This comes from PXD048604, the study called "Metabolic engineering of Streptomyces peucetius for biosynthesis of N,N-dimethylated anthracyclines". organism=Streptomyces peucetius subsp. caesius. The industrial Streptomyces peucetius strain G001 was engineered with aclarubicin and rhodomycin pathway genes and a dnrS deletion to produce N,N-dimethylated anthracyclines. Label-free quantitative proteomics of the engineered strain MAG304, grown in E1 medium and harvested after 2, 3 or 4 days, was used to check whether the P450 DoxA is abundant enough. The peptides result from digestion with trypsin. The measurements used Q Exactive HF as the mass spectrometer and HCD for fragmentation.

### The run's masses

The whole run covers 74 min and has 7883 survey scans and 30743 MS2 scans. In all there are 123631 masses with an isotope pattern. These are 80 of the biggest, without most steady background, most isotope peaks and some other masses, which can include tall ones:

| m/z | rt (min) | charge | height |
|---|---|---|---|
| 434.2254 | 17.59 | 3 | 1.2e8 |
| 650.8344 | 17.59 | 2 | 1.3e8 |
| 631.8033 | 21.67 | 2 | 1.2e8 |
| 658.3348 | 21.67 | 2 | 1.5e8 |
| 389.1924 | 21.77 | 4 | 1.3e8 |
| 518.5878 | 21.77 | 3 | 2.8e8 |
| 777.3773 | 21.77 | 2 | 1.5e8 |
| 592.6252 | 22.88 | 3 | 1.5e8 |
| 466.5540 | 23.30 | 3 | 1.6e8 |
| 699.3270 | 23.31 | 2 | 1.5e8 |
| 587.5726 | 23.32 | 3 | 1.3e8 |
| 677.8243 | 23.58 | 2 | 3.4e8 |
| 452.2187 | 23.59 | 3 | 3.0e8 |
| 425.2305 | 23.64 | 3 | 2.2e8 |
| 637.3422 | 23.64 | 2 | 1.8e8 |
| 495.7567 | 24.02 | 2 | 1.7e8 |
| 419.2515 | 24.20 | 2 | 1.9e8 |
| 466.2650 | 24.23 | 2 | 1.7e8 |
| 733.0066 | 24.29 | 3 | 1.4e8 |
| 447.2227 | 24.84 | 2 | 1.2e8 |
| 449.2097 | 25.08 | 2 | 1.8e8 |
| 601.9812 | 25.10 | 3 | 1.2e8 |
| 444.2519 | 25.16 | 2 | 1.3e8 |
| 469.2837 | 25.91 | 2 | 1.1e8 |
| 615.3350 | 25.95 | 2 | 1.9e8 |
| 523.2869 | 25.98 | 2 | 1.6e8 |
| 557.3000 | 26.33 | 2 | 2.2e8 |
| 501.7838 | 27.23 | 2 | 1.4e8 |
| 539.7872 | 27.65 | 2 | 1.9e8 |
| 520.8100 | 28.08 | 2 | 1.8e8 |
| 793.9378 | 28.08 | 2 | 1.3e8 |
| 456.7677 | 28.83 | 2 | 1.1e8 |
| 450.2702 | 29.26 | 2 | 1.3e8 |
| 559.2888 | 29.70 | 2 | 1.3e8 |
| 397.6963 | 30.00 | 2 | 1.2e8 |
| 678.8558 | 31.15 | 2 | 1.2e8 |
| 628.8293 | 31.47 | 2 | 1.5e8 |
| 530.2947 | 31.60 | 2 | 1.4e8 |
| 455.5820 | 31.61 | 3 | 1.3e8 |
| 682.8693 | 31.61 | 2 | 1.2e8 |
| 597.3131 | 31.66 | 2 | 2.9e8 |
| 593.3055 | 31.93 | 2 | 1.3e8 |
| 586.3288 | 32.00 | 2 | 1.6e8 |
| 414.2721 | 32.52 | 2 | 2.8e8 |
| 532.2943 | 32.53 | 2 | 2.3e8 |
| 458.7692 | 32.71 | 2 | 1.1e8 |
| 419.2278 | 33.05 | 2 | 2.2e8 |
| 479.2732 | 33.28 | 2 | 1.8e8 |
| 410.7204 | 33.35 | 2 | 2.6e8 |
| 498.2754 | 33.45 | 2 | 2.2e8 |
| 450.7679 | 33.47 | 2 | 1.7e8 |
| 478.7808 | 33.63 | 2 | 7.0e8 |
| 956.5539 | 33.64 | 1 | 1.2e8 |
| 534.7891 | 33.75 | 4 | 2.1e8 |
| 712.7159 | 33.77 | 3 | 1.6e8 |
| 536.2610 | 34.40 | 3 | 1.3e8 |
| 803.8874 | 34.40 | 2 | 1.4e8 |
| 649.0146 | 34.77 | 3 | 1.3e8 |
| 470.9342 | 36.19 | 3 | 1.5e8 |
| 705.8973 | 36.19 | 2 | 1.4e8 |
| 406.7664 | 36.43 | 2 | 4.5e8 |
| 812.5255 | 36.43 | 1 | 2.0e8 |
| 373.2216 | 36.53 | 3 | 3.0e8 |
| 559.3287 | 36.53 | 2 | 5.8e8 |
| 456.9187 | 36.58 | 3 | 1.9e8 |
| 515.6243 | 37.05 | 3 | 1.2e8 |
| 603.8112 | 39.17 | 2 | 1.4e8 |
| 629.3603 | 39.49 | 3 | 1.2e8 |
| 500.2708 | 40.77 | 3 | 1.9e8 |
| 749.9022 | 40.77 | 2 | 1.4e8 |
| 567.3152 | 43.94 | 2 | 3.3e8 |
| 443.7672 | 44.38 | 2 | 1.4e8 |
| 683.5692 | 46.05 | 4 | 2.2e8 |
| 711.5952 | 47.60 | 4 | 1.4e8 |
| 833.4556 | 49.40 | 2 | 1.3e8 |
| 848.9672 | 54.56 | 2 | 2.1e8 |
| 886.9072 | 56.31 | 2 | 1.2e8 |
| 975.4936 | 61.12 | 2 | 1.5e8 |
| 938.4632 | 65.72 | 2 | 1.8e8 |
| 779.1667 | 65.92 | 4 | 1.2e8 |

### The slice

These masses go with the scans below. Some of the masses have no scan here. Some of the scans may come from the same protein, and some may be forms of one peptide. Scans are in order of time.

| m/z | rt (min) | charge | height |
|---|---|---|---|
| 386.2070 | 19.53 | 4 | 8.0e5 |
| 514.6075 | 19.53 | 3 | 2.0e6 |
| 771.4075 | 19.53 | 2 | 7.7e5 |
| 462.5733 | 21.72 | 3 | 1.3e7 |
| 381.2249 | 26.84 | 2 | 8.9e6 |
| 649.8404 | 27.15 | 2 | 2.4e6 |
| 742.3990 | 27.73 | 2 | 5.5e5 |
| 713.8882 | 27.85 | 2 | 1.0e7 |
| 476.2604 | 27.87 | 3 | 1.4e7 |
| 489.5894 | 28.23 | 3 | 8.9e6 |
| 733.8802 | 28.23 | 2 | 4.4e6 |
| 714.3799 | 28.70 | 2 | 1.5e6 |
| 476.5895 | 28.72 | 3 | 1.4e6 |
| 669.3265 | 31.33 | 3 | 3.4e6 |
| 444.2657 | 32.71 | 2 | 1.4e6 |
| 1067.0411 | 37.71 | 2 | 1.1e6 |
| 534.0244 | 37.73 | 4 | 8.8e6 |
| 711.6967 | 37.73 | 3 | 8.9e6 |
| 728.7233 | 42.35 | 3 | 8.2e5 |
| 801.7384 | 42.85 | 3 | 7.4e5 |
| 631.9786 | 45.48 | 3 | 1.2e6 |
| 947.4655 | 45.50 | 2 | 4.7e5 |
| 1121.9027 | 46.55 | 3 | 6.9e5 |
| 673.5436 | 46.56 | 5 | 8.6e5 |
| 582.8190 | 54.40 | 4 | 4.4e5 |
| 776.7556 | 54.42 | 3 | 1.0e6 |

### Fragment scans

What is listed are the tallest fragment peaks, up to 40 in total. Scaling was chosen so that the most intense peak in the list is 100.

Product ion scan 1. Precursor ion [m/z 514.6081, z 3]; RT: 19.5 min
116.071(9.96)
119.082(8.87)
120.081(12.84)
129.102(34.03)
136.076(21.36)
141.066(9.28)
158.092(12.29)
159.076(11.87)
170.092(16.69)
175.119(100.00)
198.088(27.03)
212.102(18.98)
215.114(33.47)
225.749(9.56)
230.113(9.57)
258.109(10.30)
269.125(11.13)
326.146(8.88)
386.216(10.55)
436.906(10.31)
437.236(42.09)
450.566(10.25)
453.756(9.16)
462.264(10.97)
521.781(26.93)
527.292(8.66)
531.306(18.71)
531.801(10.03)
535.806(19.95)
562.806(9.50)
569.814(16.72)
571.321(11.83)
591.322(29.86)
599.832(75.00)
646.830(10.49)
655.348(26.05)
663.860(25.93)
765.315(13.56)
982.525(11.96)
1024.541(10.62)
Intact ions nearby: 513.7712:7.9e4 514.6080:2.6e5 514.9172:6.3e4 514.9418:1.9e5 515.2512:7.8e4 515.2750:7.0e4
Peak identities:
175.119 y(1) +R
462.264 y(9)^2+
535.806 y(10)^2+ +F
571.321 y(11)^2+ +A
599.832 y(12)^2+ +G
663.860 y(13)^2+ +Q
158.092 y(1)-NH3
453.756 y(9)-NH3^2+
527.292 y(10)-NH3^2+
562.806 y(11)-NH3^2+
591.322 y(12)-NH3^2+
655.348 y(13)-NH3^2+
198.088 b(3)-H2O
326.146 b(4)-H2O
141.066 int. GT-H2O
159.076 int. GT
212.102 int. PGG
230.113 int. TQ
120.081 immonium F
Sequence: GGTQGAFGRPGGPARR
Certainty: 0.90
Competing matches: -
From: Translation initiation factor IF-2 (infB, A0ABY6IDD9)

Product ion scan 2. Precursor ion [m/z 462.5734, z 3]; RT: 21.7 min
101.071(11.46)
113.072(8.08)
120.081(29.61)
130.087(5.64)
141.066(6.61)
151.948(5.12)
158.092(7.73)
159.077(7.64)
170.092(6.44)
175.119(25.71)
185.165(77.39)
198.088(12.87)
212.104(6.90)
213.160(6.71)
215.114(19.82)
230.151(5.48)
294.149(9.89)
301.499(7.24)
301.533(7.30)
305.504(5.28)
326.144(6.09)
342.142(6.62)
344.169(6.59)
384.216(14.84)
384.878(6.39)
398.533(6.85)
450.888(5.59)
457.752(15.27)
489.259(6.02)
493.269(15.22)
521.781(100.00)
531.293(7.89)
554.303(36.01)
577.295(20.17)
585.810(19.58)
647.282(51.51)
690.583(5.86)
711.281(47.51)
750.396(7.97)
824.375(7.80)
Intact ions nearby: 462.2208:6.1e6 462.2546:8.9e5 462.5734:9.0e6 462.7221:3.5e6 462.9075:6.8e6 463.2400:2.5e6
Compared with scan 1, the neutral mass is about 156.10 Da lighter. The peaks in common include that scan's y(1). Shifted by that mass, divided by the ion's charge: scan 1's y(9)^2+ to 384.216 (y(8)^2+ here), y(10)^2+ to 457.752 (y(9)^2+ here), y(11)^2+ to 493.269 (y(10)^2+ here), y(12)^2+ to 521.781 (y(11)^2+ here), y(13)^2+ to 585.810 (y(12)^2+ here).
Peak identities:
175.119 y(1) +R
554.303 y(6)
384.216 y(8)^2+ +GR
457.752 y(9)^2+ +F
493.269 y(10)^2+ +A
521.781 y(11)^2+ +G
585.810 y(12)^2+ +Q
158.092 y(1)-NH3
750.396 y(8)-NH3
577.295 y(12)-NH3^2+
198.088 b(3)-H2O
326.144 b(4)-H2O
141.066 int. GT-H2O
159.077 int. GT
212.104 int. PGG
101.071 immonium Q
120.081 immonium F
Sequence: GGTQGAFGRPGGPAR
Certainty: 0.99
Competing matches: -
From: Translation initiation factor IF-2 (infB, A0ABY6IDD9)

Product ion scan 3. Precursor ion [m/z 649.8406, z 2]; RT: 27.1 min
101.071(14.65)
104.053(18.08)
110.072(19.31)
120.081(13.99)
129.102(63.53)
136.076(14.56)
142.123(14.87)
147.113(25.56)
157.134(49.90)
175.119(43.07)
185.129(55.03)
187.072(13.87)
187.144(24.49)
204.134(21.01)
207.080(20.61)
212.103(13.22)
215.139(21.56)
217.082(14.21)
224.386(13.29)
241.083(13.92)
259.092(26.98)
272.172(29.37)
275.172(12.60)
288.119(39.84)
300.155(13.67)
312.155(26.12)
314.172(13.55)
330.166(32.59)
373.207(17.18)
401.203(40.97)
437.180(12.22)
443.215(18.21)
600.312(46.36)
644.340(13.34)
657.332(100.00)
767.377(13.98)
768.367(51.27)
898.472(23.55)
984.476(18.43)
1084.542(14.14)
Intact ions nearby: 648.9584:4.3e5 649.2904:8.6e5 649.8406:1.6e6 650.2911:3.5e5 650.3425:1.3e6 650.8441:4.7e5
Peak identities:
147.113 y(1) +K
204.134 y(2) +G
275.172 y(3) +A
600.312 y(7)
657.332 y(8) +G
898.472 y(10) +LQ
1084.542 y(12) +DA
215.139 b(2) +LT
330.166 b(3) +D
401.203 b(4) +A
129.102 y(1)-H2O
768.367 y(9)-NH3
312.155 b(3)-H2O
187.144 a(2)
373.207 a(4)
157.134 int. AL-CO
185.129 int. AL
187.072 int. DA
212.103 int. GPG
217.082 int. TD
288.119 int. TDA
300.155 int. DAL
101.071 immonium Q
Sequence: LTDALQGPGGNAGK
Certainty: 0.99
Competing matches: -
From: Translation initiation factor IF-2 (infB, A0ABY6IDD9)

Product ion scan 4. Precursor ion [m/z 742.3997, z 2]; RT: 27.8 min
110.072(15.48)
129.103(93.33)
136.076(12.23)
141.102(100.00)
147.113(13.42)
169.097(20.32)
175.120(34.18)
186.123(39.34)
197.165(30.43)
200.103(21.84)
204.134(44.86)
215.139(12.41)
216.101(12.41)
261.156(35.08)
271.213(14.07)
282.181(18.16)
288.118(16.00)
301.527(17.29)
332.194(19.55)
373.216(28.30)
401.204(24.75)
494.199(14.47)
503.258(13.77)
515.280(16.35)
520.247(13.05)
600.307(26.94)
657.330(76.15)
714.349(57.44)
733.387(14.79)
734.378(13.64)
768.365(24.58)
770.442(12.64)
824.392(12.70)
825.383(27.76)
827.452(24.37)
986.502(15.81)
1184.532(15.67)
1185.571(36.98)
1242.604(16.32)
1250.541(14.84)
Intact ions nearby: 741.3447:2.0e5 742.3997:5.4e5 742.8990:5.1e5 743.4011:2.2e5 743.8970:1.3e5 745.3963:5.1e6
Peak identities:
204.134 y(1) +K[Carbamidomethyl]
261.156 y(2) +G
332.194 y(3) +A
503.258 y(5) +GN
657.330 y(7) +PG
714.349 y(8) +G
1242.604 y(13)
770.442 b(7)
827.452 b(8) +G
186.123 y(1)-H2O
825.383 y(9)-NH3
733.387 precursor-H2O^2+
288.118 int. TDA
401.204 int. LTDA
Sequence: KLTDALQGPGGNAGK[Carbamidomethyl]
Certainty: 0.55
Competing matches: K[Carbamidomethyl]LTDALQGPGGNAGK (0.15)
The doubt is over which residue is modified.
From: Translation initiation factor IF-2 (infB, A0ABY6IDD9), if the peptide is right

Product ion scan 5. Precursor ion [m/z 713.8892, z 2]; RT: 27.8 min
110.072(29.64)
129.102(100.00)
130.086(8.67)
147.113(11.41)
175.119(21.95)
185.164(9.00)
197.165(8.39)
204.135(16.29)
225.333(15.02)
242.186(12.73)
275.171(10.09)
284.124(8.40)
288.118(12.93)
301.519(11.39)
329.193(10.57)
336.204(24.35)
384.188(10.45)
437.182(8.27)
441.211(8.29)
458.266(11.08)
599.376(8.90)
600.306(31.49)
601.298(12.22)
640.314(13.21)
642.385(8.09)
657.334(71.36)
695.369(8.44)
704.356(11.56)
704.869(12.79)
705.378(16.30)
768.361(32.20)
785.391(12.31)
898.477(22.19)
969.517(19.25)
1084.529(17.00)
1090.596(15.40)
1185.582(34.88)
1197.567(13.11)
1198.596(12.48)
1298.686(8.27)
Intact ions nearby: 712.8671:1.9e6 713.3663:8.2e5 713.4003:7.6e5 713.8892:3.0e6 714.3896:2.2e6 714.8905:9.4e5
Against scan 3, the neutral mass is about 128.10 Da heavier. Recurring here: scan 3's y(1), y(2), y(3), y(7), y(8), y(10) and y(12). Shifted by that mass: scan 3's b(3) to 458.266 (b(4) here).
Peak identities:
147.113 y(1) +K
204.135 y(2) +G
275.171 y(3) +A
600.306 y(7)
657.334 y(8) +G
785.391 y(9) +Q
898.477 y(10) +L
969.517 y(11) +A
1084.529 y(12) +D
1185.582 y(13) +T
1298.686 y(14) +L
242.186 b(2) +KL
458.266 b(4) +TD
642.385 b(6) +AL
129.102 y(1)-H2O
130.086 y(1)-NH3
640.314 y(8)-NH3
768.361 y(9)-NH3
704.869 precursor-H2O^2+
705.378 precursor-NH3^2+
288.118 int. TDA
Sequence: KLTDALQGPGGNAGK
Certainty: 0.99
Competing matches: -
From: Translation initiation factor IF-2 (infB, A0ABY6IDD9)

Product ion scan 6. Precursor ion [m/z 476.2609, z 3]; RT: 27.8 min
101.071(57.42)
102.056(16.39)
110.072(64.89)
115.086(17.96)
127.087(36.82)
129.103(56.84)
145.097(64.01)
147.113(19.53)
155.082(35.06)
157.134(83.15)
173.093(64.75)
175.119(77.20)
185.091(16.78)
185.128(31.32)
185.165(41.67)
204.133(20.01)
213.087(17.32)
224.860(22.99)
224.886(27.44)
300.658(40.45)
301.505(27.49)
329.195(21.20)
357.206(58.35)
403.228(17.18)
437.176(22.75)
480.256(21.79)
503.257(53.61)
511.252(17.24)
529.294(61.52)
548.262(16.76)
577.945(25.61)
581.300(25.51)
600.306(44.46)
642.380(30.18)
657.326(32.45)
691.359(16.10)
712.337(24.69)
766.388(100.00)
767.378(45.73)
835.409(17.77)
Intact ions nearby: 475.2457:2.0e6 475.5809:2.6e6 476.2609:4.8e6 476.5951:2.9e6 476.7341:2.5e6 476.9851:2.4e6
Same neutral mass as scan 5, at another charge and at about the same time. The peaks in common include that scan's b(6), y(1), y(2), y(7) and y(8).
Peak identities:
147.113 y(1) +K
204.133 y(2) +G
503.257 y(6)
600.306 y(7) +P
300.658 y(7)^2+
657.326 y(8) +G
529.294 b(5)
642.380 b(6) +L
129.103 y(1)-H2O
101.071 immonium Q
Sequence: KLTDALQGPGGNAGK
Certainty: 0.99
Competing matches: -
From: Translation initiation factor IF-2 (infB, A0ABY6IDD9)

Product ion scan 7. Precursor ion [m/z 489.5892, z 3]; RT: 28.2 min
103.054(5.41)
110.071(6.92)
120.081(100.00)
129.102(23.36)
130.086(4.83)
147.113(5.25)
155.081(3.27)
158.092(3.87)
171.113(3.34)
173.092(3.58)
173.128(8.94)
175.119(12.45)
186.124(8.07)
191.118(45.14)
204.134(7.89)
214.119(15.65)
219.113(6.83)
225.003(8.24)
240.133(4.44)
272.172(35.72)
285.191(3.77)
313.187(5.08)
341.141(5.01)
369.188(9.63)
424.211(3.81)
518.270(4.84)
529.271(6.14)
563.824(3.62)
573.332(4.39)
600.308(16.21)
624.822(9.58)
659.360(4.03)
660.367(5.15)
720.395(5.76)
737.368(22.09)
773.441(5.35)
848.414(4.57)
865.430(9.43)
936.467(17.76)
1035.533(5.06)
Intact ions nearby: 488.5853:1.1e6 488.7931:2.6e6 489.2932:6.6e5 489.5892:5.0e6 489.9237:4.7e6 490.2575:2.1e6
Peak identities:
175.119 y(1) +R
272.172 y(2) +P
529.271 y(4) +QE
600.308 y(5) +A
737.368 y(6) +H
369.188 y(6)^2+
865.430 y(7) +Q
936.467 y(8) +A
1035.533 y(9) +V
518.270 y(9)^2+
624.822 y(12)^2+ +GGV
219.113 b(2) +AF
158.092 y(1)-NH3
424.211 y(7)-H2O^2+
191.118 a(2)
171.113 int. VA
214.119 int. GGV
313.187 int. GGVV
110.071 immonium H
120.081 immonium F
Sequence: AFGGVVAQHAQEPR
Certainty: 0.99
Competing matches: -
From: Dihydroorotase (pyrC, A0ABY6I269)

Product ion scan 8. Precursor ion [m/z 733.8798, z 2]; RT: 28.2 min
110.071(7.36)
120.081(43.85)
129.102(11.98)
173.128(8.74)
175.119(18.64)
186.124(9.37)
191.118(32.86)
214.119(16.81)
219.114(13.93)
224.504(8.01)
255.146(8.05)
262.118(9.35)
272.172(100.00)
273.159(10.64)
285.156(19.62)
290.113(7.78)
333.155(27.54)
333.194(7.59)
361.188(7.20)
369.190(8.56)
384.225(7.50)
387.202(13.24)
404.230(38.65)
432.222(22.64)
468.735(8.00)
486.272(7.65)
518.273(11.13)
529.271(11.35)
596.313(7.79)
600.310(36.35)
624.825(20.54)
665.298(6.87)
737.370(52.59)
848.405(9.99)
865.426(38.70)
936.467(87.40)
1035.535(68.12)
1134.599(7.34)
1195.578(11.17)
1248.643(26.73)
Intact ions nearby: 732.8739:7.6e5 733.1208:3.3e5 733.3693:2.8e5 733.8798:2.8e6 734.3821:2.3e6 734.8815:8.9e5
The same neutral mass as scan 7, in a different charge state and at about the same time. Recurring here: scan 7's y(4), y(5), y(6), y(7), y(8), y(9), y(9)^2+ and y(12)^2+.
Peak identities:
175.119 y(1) +R
272.172 y(2) +P
529.271 y(4) +QE
600.310 y(5) +A
737.370 y(6) +H
865.426 y(7) +Q
936.467 y(8) +A
468.735 y(8)^2+
1035.535 y(9) +V
518.273 y(9)^2+
1134.599 y(10) +V
596.313 y(11)^2+ +G
1248.643 y(12) +G
624.825 y(12)^2+
219.114 b(2) +AF
333.155 b(4) +GG
432.222 b(5) +V
1195.578 b(12)
255.146 y(2)-NH3
848.405 y(7)-NH3
191.118 a(2)
404.230 a(5)
214.119 int. GGV
262.118 int. FGG
361.188 int. FGGV
110.071 immonium H
120.081 immonium F
Sequence: AFGGVVAQHAQEPR
Certainty: 0.99
Competing matches: -
From: Dihydroorotase (pyrC, A0ABY6I269)

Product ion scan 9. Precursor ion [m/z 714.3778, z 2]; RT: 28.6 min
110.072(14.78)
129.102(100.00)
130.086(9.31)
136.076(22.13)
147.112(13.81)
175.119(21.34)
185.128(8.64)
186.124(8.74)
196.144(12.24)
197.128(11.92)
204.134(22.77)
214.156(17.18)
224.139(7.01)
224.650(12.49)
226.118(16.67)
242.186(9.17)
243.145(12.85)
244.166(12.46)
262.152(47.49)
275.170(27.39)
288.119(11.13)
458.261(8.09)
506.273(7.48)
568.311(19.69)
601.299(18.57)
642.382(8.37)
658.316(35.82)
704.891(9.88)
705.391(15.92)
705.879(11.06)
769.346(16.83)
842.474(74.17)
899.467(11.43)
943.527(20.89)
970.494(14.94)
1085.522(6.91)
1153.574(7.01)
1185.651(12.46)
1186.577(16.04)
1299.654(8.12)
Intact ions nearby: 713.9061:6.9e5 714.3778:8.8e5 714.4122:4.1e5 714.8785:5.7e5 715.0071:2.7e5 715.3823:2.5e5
Compared with scan 5, the neutral mass is about 0.98 Da heavier. Shared peaks include scan 5's b(2), b(4), b(6), y(1), y(2) and y(3). Moved by the same mass: that scan's y(8) to 658.316, y(10) to 899.467, y(11) to 970.494, y(12) to 1085.522, y(13) to 1186.577.
Peak identities:
147.112 y(1) +K
204.134 y(2) +G
275.170 y(3) +A
601.299 y(7)
658.316 y(8) +G
899.467 y(10) +LQ
970.494 y(11) +A
1085.522 y(12) +D
1186.577 y(13) +T
1299.654 y(14) +L
242.186 b(2) +KL
458.261 b(4) +TD
642.382 b(6) +AL
1153.574 b(12)
129.102 y(1)-H2O
130.086 y(1)-NH3
186.124 y(2)-H2O
769.346 y(9)-NH3
288.119 int. TDA
Sequence: KLTDALQGPGGN[Deamidated]AGK
Certainty: 0.95
Competing matches: -
From: Translation initiation factor IF-2 (infB, A0ABY6IDD9)

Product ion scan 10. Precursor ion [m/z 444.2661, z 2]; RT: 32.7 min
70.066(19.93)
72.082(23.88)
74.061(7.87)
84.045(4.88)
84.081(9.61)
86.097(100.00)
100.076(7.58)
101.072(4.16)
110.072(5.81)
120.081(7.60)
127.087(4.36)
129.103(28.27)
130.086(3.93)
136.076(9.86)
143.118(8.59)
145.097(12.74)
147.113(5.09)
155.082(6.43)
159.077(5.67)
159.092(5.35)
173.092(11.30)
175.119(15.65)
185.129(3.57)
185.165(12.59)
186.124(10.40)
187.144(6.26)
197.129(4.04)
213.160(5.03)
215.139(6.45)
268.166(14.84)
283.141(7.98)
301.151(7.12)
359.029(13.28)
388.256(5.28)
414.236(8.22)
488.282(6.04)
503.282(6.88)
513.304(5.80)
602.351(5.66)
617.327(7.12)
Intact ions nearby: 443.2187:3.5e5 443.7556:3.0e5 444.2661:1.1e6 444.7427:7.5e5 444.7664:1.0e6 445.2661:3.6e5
Peak identities:
388.256 y(4)
503.282 y(5) +D
602.351 y(6) +V
173.092 b(2) +AT
185.129 y(2)-H2O
155.082 b(2)-H2O
268.166 b(3)-H2O
145.097 a(2)
185.165 int. LV-CO
186.124 int. GK
187.144 int. TL-CO
197.129 int. TL-H2O
213.160 int. LV
215.139 int. TL
301.151 int. DGK
414.236 int. DGKL
72.082 immonium V
74.061 immonium T
84.081 immonium K-NH3
86.097 immonium L/I
Sequence: ATLVDGKLA
Certainty: 0.99
Competing matches: -
From: Dihydroorotase (pyrC, A0ABY6I269)

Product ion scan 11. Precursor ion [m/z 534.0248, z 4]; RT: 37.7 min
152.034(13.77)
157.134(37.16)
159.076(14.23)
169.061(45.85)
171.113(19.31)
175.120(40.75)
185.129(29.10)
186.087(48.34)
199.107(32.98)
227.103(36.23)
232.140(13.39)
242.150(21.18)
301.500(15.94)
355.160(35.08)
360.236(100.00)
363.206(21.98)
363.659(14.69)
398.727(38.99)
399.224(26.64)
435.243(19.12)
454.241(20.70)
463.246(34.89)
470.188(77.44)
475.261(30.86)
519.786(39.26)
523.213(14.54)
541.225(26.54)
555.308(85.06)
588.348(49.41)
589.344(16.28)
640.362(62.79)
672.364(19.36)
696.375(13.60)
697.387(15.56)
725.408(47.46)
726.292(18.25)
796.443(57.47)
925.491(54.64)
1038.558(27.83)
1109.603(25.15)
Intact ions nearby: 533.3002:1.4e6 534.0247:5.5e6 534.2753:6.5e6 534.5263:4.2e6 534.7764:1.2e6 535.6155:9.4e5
Peak identities:
175.120 y(1) +R
232.140 y(2) +G
360.236 y(3) +K
475.261 y(4) +D
588.348 y(5) +L
725.408 y(6) +H
363.206 y(6)^2+
796.443 y(7) +A
398.727 y(7)^2+
925.491 y(8) +E
463.246 y(8)^2+
1038.558 y(9) +I
519.786 y(9)^2+
1109.603 y(10) +A
555.308 y(10)^2+
640.362 y(12)^2+ +GI
186.087 b(2) +AN
726.292 b(7)
454.241 y(8)-H2O^2+
169.061 b(2)-NH3
523.213 b(5)-NH3
157.134 int. IA-CO
171.113 int. GI
185.129 int. IA
199.107 int. PE-CO
227.103 int. PE
242.150 int. GIA
355.160 int. PEQ
470.188 int. PEQD
541.225 int. PEQDA
Sequence: ANPEQDAQGIAIEAHLDKGR
Certainty: 0.99
Competing matches: -
From: Translation initiation factor IF-2 (infB, A0ABY6IDD9)

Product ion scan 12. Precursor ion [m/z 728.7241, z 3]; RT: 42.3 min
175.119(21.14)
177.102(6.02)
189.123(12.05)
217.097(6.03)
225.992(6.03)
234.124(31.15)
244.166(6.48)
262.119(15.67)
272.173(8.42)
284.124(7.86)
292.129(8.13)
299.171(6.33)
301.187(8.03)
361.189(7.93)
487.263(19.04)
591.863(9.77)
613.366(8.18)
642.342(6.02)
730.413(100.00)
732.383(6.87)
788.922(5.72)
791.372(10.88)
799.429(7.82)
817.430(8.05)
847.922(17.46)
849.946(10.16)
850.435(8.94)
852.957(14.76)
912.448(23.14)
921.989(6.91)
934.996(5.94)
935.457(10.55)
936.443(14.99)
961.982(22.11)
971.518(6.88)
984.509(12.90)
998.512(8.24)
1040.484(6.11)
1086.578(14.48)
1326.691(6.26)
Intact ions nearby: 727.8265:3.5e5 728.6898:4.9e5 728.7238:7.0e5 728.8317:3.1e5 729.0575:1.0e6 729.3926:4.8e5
Peak identities:
189.123 y(2) +VA
613.366 b(6)
799.429 b(8) +GE
984.509 b(11) +AGG
1326.691 b(14) +ITQ
732.383 b(15)^2+ +H
788.922 b(16)^2+ +I
817.430 b(17)^2+ +G
852.957 b(18)^2+ +A
998.512 b(20)^2+ +YQ
299.171 y(3)-H2O
Sequence: KTNVVAGEAGGITQHIGAYQVA
Certainty: 0.90
Competing matches: -
From: Translation initiation factor IF-2 (infB, A0ABY6IDD9)

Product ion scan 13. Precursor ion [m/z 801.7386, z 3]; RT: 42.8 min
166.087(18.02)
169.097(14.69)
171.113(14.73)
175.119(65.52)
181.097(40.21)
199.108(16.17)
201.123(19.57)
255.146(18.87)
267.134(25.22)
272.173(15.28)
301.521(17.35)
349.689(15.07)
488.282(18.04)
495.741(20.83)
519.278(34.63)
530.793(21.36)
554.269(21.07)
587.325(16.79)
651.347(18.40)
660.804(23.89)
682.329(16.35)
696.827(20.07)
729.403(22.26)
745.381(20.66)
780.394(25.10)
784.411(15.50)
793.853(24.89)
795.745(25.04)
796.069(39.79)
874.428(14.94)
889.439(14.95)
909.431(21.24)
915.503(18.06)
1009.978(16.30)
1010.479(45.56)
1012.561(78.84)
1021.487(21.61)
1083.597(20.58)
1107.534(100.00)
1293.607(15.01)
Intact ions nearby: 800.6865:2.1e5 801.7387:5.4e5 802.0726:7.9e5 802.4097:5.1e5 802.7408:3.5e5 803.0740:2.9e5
Peak identities:
175.119 y(1) +R
272.173 y(2) +P
729.403 y(7)
915.503 y(9) +SV
1012.561 y(10) +P
1083.597 y(11) +A
349.689 b(5)^2+
495.741 b(7)^2+ +YE
660.804 b(10)^2+ +AMQ
1009.978 b(18)^2+
255.146 y(2)-NH3
909.431 y(17)-NH3^2+
795.745 precursor-H2O^3+
796.069 precursor-NH3^3+
Sequence: QRRQEYEAMQAPSVGGVMLPR
Certainty: 0.90
Competing matches: -
From: Translation initiation factor IF-2 (infB, A0ABY6IDD9)

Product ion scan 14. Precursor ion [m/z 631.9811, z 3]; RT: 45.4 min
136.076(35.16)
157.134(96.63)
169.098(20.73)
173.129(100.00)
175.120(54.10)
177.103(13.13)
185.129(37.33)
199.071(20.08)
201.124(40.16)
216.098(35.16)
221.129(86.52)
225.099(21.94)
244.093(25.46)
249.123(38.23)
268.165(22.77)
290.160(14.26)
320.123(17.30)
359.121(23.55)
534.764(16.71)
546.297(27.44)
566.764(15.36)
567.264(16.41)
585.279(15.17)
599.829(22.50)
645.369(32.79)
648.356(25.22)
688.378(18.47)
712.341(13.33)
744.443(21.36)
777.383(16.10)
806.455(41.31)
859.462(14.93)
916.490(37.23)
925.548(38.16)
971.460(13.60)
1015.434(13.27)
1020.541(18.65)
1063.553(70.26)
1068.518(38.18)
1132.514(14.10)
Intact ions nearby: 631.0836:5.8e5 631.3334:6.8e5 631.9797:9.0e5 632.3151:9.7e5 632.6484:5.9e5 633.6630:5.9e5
Peak identities:
175.120 y(1) +R
712.341 y(6)
1132.514 y(10)
566.764 y(10)^2+
185.129 b(2) +AI
859.462 b(8)
916.490 b(9) +G
1068.518 y(10)-CH4SO
534.764 y(10)-CH4SO^2+
268.165 b(3)-H2O
157.134 a(2)
567.264 y(10)^2+ iso1
Sequence: AITFIDTPGHEAFTAM[Oxidation]R
Certainty: 0.90
Competing matches: -
From: Translation initiation factor IF-2 (infB, A0ABY6IDD9)

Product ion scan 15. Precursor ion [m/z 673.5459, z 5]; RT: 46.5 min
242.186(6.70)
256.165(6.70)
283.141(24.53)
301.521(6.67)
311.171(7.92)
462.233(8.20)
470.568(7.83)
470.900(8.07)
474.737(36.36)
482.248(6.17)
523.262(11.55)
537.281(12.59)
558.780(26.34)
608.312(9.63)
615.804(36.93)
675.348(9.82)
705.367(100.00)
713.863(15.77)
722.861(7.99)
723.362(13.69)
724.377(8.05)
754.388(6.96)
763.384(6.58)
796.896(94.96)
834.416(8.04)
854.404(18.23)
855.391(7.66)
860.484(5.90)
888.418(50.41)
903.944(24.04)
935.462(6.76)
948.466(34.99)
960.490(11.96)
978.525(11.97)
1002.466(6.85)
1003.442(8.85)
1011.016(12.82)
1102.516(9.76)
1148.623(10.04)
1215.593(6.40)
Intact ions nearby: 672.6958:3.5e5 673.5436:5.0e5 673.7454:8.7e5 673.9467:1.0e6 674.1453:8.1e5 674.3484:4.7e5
Peak identities:
537.281 y(5)
608.312 y(6) +A
705.367 y(7) +P
796.896 y(15)^2+
854.404 y(16)^2+ +D
903.944 y(17)^2+ +V
960.490 y(18)^2+ +L
1011.016 y(19)^2+ +T
948.466 b(10)
474.737 b(10)^2+
523.262 b(11)^2+ +P
558.780 b(12)^2+ +A
615.804 b(13)^2+ +N
722.861 b(15)^2+ +LT
482.248 b(15)^3+
713.863 b(15)-H2O^2+
283.141 int. PAN
723.362 b(15)^2+ iso1
Sequence: GHGRPVSAGEPANLTLVDPAYRGEVDPAGFASR
Certainty: 0.90
Competing matches: -
From: Dihydroorotase (pyrC, A0ABY6I269)

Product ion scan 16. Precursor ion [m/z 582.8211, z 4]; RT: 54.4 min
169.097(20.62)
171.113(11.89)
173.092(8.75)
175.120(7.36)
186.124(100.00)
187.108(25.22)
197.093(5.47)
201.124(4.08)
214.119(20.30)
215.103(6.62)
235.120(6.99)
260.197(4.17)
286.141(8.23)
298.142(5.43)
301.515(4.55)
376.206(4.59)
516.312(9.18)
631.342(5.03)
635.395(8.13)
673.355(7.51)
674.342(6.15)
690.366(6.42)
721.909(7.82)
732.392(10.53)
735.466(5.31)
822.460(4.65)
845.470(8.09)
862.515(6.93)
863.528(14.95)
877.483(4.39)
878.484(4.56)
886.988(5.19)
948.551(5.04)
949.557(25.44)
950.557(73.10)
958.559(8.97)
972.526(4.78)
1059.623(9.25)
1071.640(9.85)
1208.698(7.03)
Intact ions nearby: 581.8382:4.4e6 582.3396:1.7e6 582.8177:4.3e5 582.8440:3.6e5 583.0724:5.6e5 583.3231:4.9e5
Peak identities:
175.120 y(1) +R
516.312 y(4) +ELV
631.342 y(5) +D
732.392 y(6) +T
845.470 y(7) +L
958.559 y(8) +L
1071.640 y(9) +L
1208.698 y(10) +H
721.909 y(12)^2+ +PH
972.526 y(17)^2+
171.113 b(2) +GI
286.141 b(3) +D
877.483 y(15)-H2O^2+
Sequence: GIDVTAEVTPHHLLLTDELVR
Certainty: 0.99
Competing matches: -
From: Dihydroorotase (pyrC, A0ABY6I269)

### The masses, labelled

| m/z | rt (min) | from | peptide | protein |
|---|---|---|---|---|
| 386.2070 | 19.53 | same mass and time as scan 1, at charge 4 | GGTQGAFGRPGGPARR | infB |
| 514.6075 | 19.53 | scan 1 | GGTQGAFGRPGGPARR | infB |
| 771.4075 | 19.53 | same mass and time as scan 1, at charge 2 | GGTQGAFGRPGGPARR | infB |
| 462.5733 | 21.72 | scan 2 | GGTQGAFGRPGGPAR | infB |
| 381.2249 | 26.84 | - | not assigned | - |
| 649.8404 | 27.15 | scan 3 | LTDALQGPGGNAGK | infB |
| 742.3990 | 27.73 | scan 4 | KLTDALQGPGGNAGK[Carbamidomethyl] (uncertain) | infB, if the peptide is right |
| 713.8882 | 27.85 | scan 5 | KLTDALQGPGGNAGK | infB |
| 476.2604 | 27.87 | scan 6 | KLTDALQGPGGNAGK | infB |
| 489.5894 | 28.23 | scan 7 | AFGGVVAQHAQEPR | pyrC |
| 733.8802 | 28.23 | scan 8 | AFGGVVAQHAQEPR | pyrC |
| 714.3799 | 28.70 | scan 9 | KLTDALQGPGGN[Deamidated]AGK | infB |
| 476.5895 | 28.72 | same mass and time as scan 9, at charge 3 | KLTDALQGPGGN[Deamidated]AGK | infB |
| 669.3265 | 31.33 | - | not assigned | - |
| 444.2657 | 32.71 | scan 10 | ATLVDGKLA | pyrC |
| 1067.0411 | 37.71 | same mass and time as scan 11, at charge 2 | ANPEQDAQGIAIEAHLDKGR | infB |
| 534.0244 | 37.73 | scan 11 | ANPEQDAQGIAIEAHLDKGR | infB |
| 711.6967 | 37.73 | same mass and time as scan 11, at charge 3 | ANPEQDAQGIAIEAHLDKGR | infB |
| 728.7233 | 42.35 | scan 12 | KTNVVAGEAGGITQHIGAYQVA | infB |
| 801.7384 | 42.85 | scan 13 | QRRQEYEAMQAPSVGGVMLPR | infB |
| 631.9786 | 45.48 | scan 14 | AITFIDTPGHEAFTAM[Oxidation]R | infB |
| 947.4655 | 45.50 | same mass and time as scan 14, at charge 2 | AITFIDTPGHEAFTAM[Oxidation]R | infB |
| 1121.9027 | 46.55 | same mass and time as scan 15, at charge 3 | GHGRPVSAGEPANLTLVDPAYRGEVDPAGFASR | pyrC |
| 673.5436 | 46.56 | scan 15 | GHGRPVSAGEPANLTLVDPAYRGEVDPAGFASR | pyrC |
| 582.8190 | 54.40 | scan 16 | GIDVTAEVTPHHLLLTDELVR | pyrC |
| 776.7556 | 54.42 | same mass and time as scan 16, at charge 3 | GIDVTAEVTPHHLLLTDELVR | pyrC |

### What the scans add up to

- Scans 1, 2, 3, 5, 6, 9, 11, 12, 13 and 14: 8 peptides of Translation initiation factor IF-2 (infB, A0ABY6IDD9). These scans cover residues 45-59, 383-398, 405-425, 542-563, 572-588 and 693-712 of its 1025 residues. Scan 4 may belong here too.
- Scans 7, 8, 10, 15 and 16: 4 peptides of Dihydroorotase (pyrC, A0ABY6I269). These scans cover residues 169-182, 247-267, 364-396 and 420-428 of its 428 residues.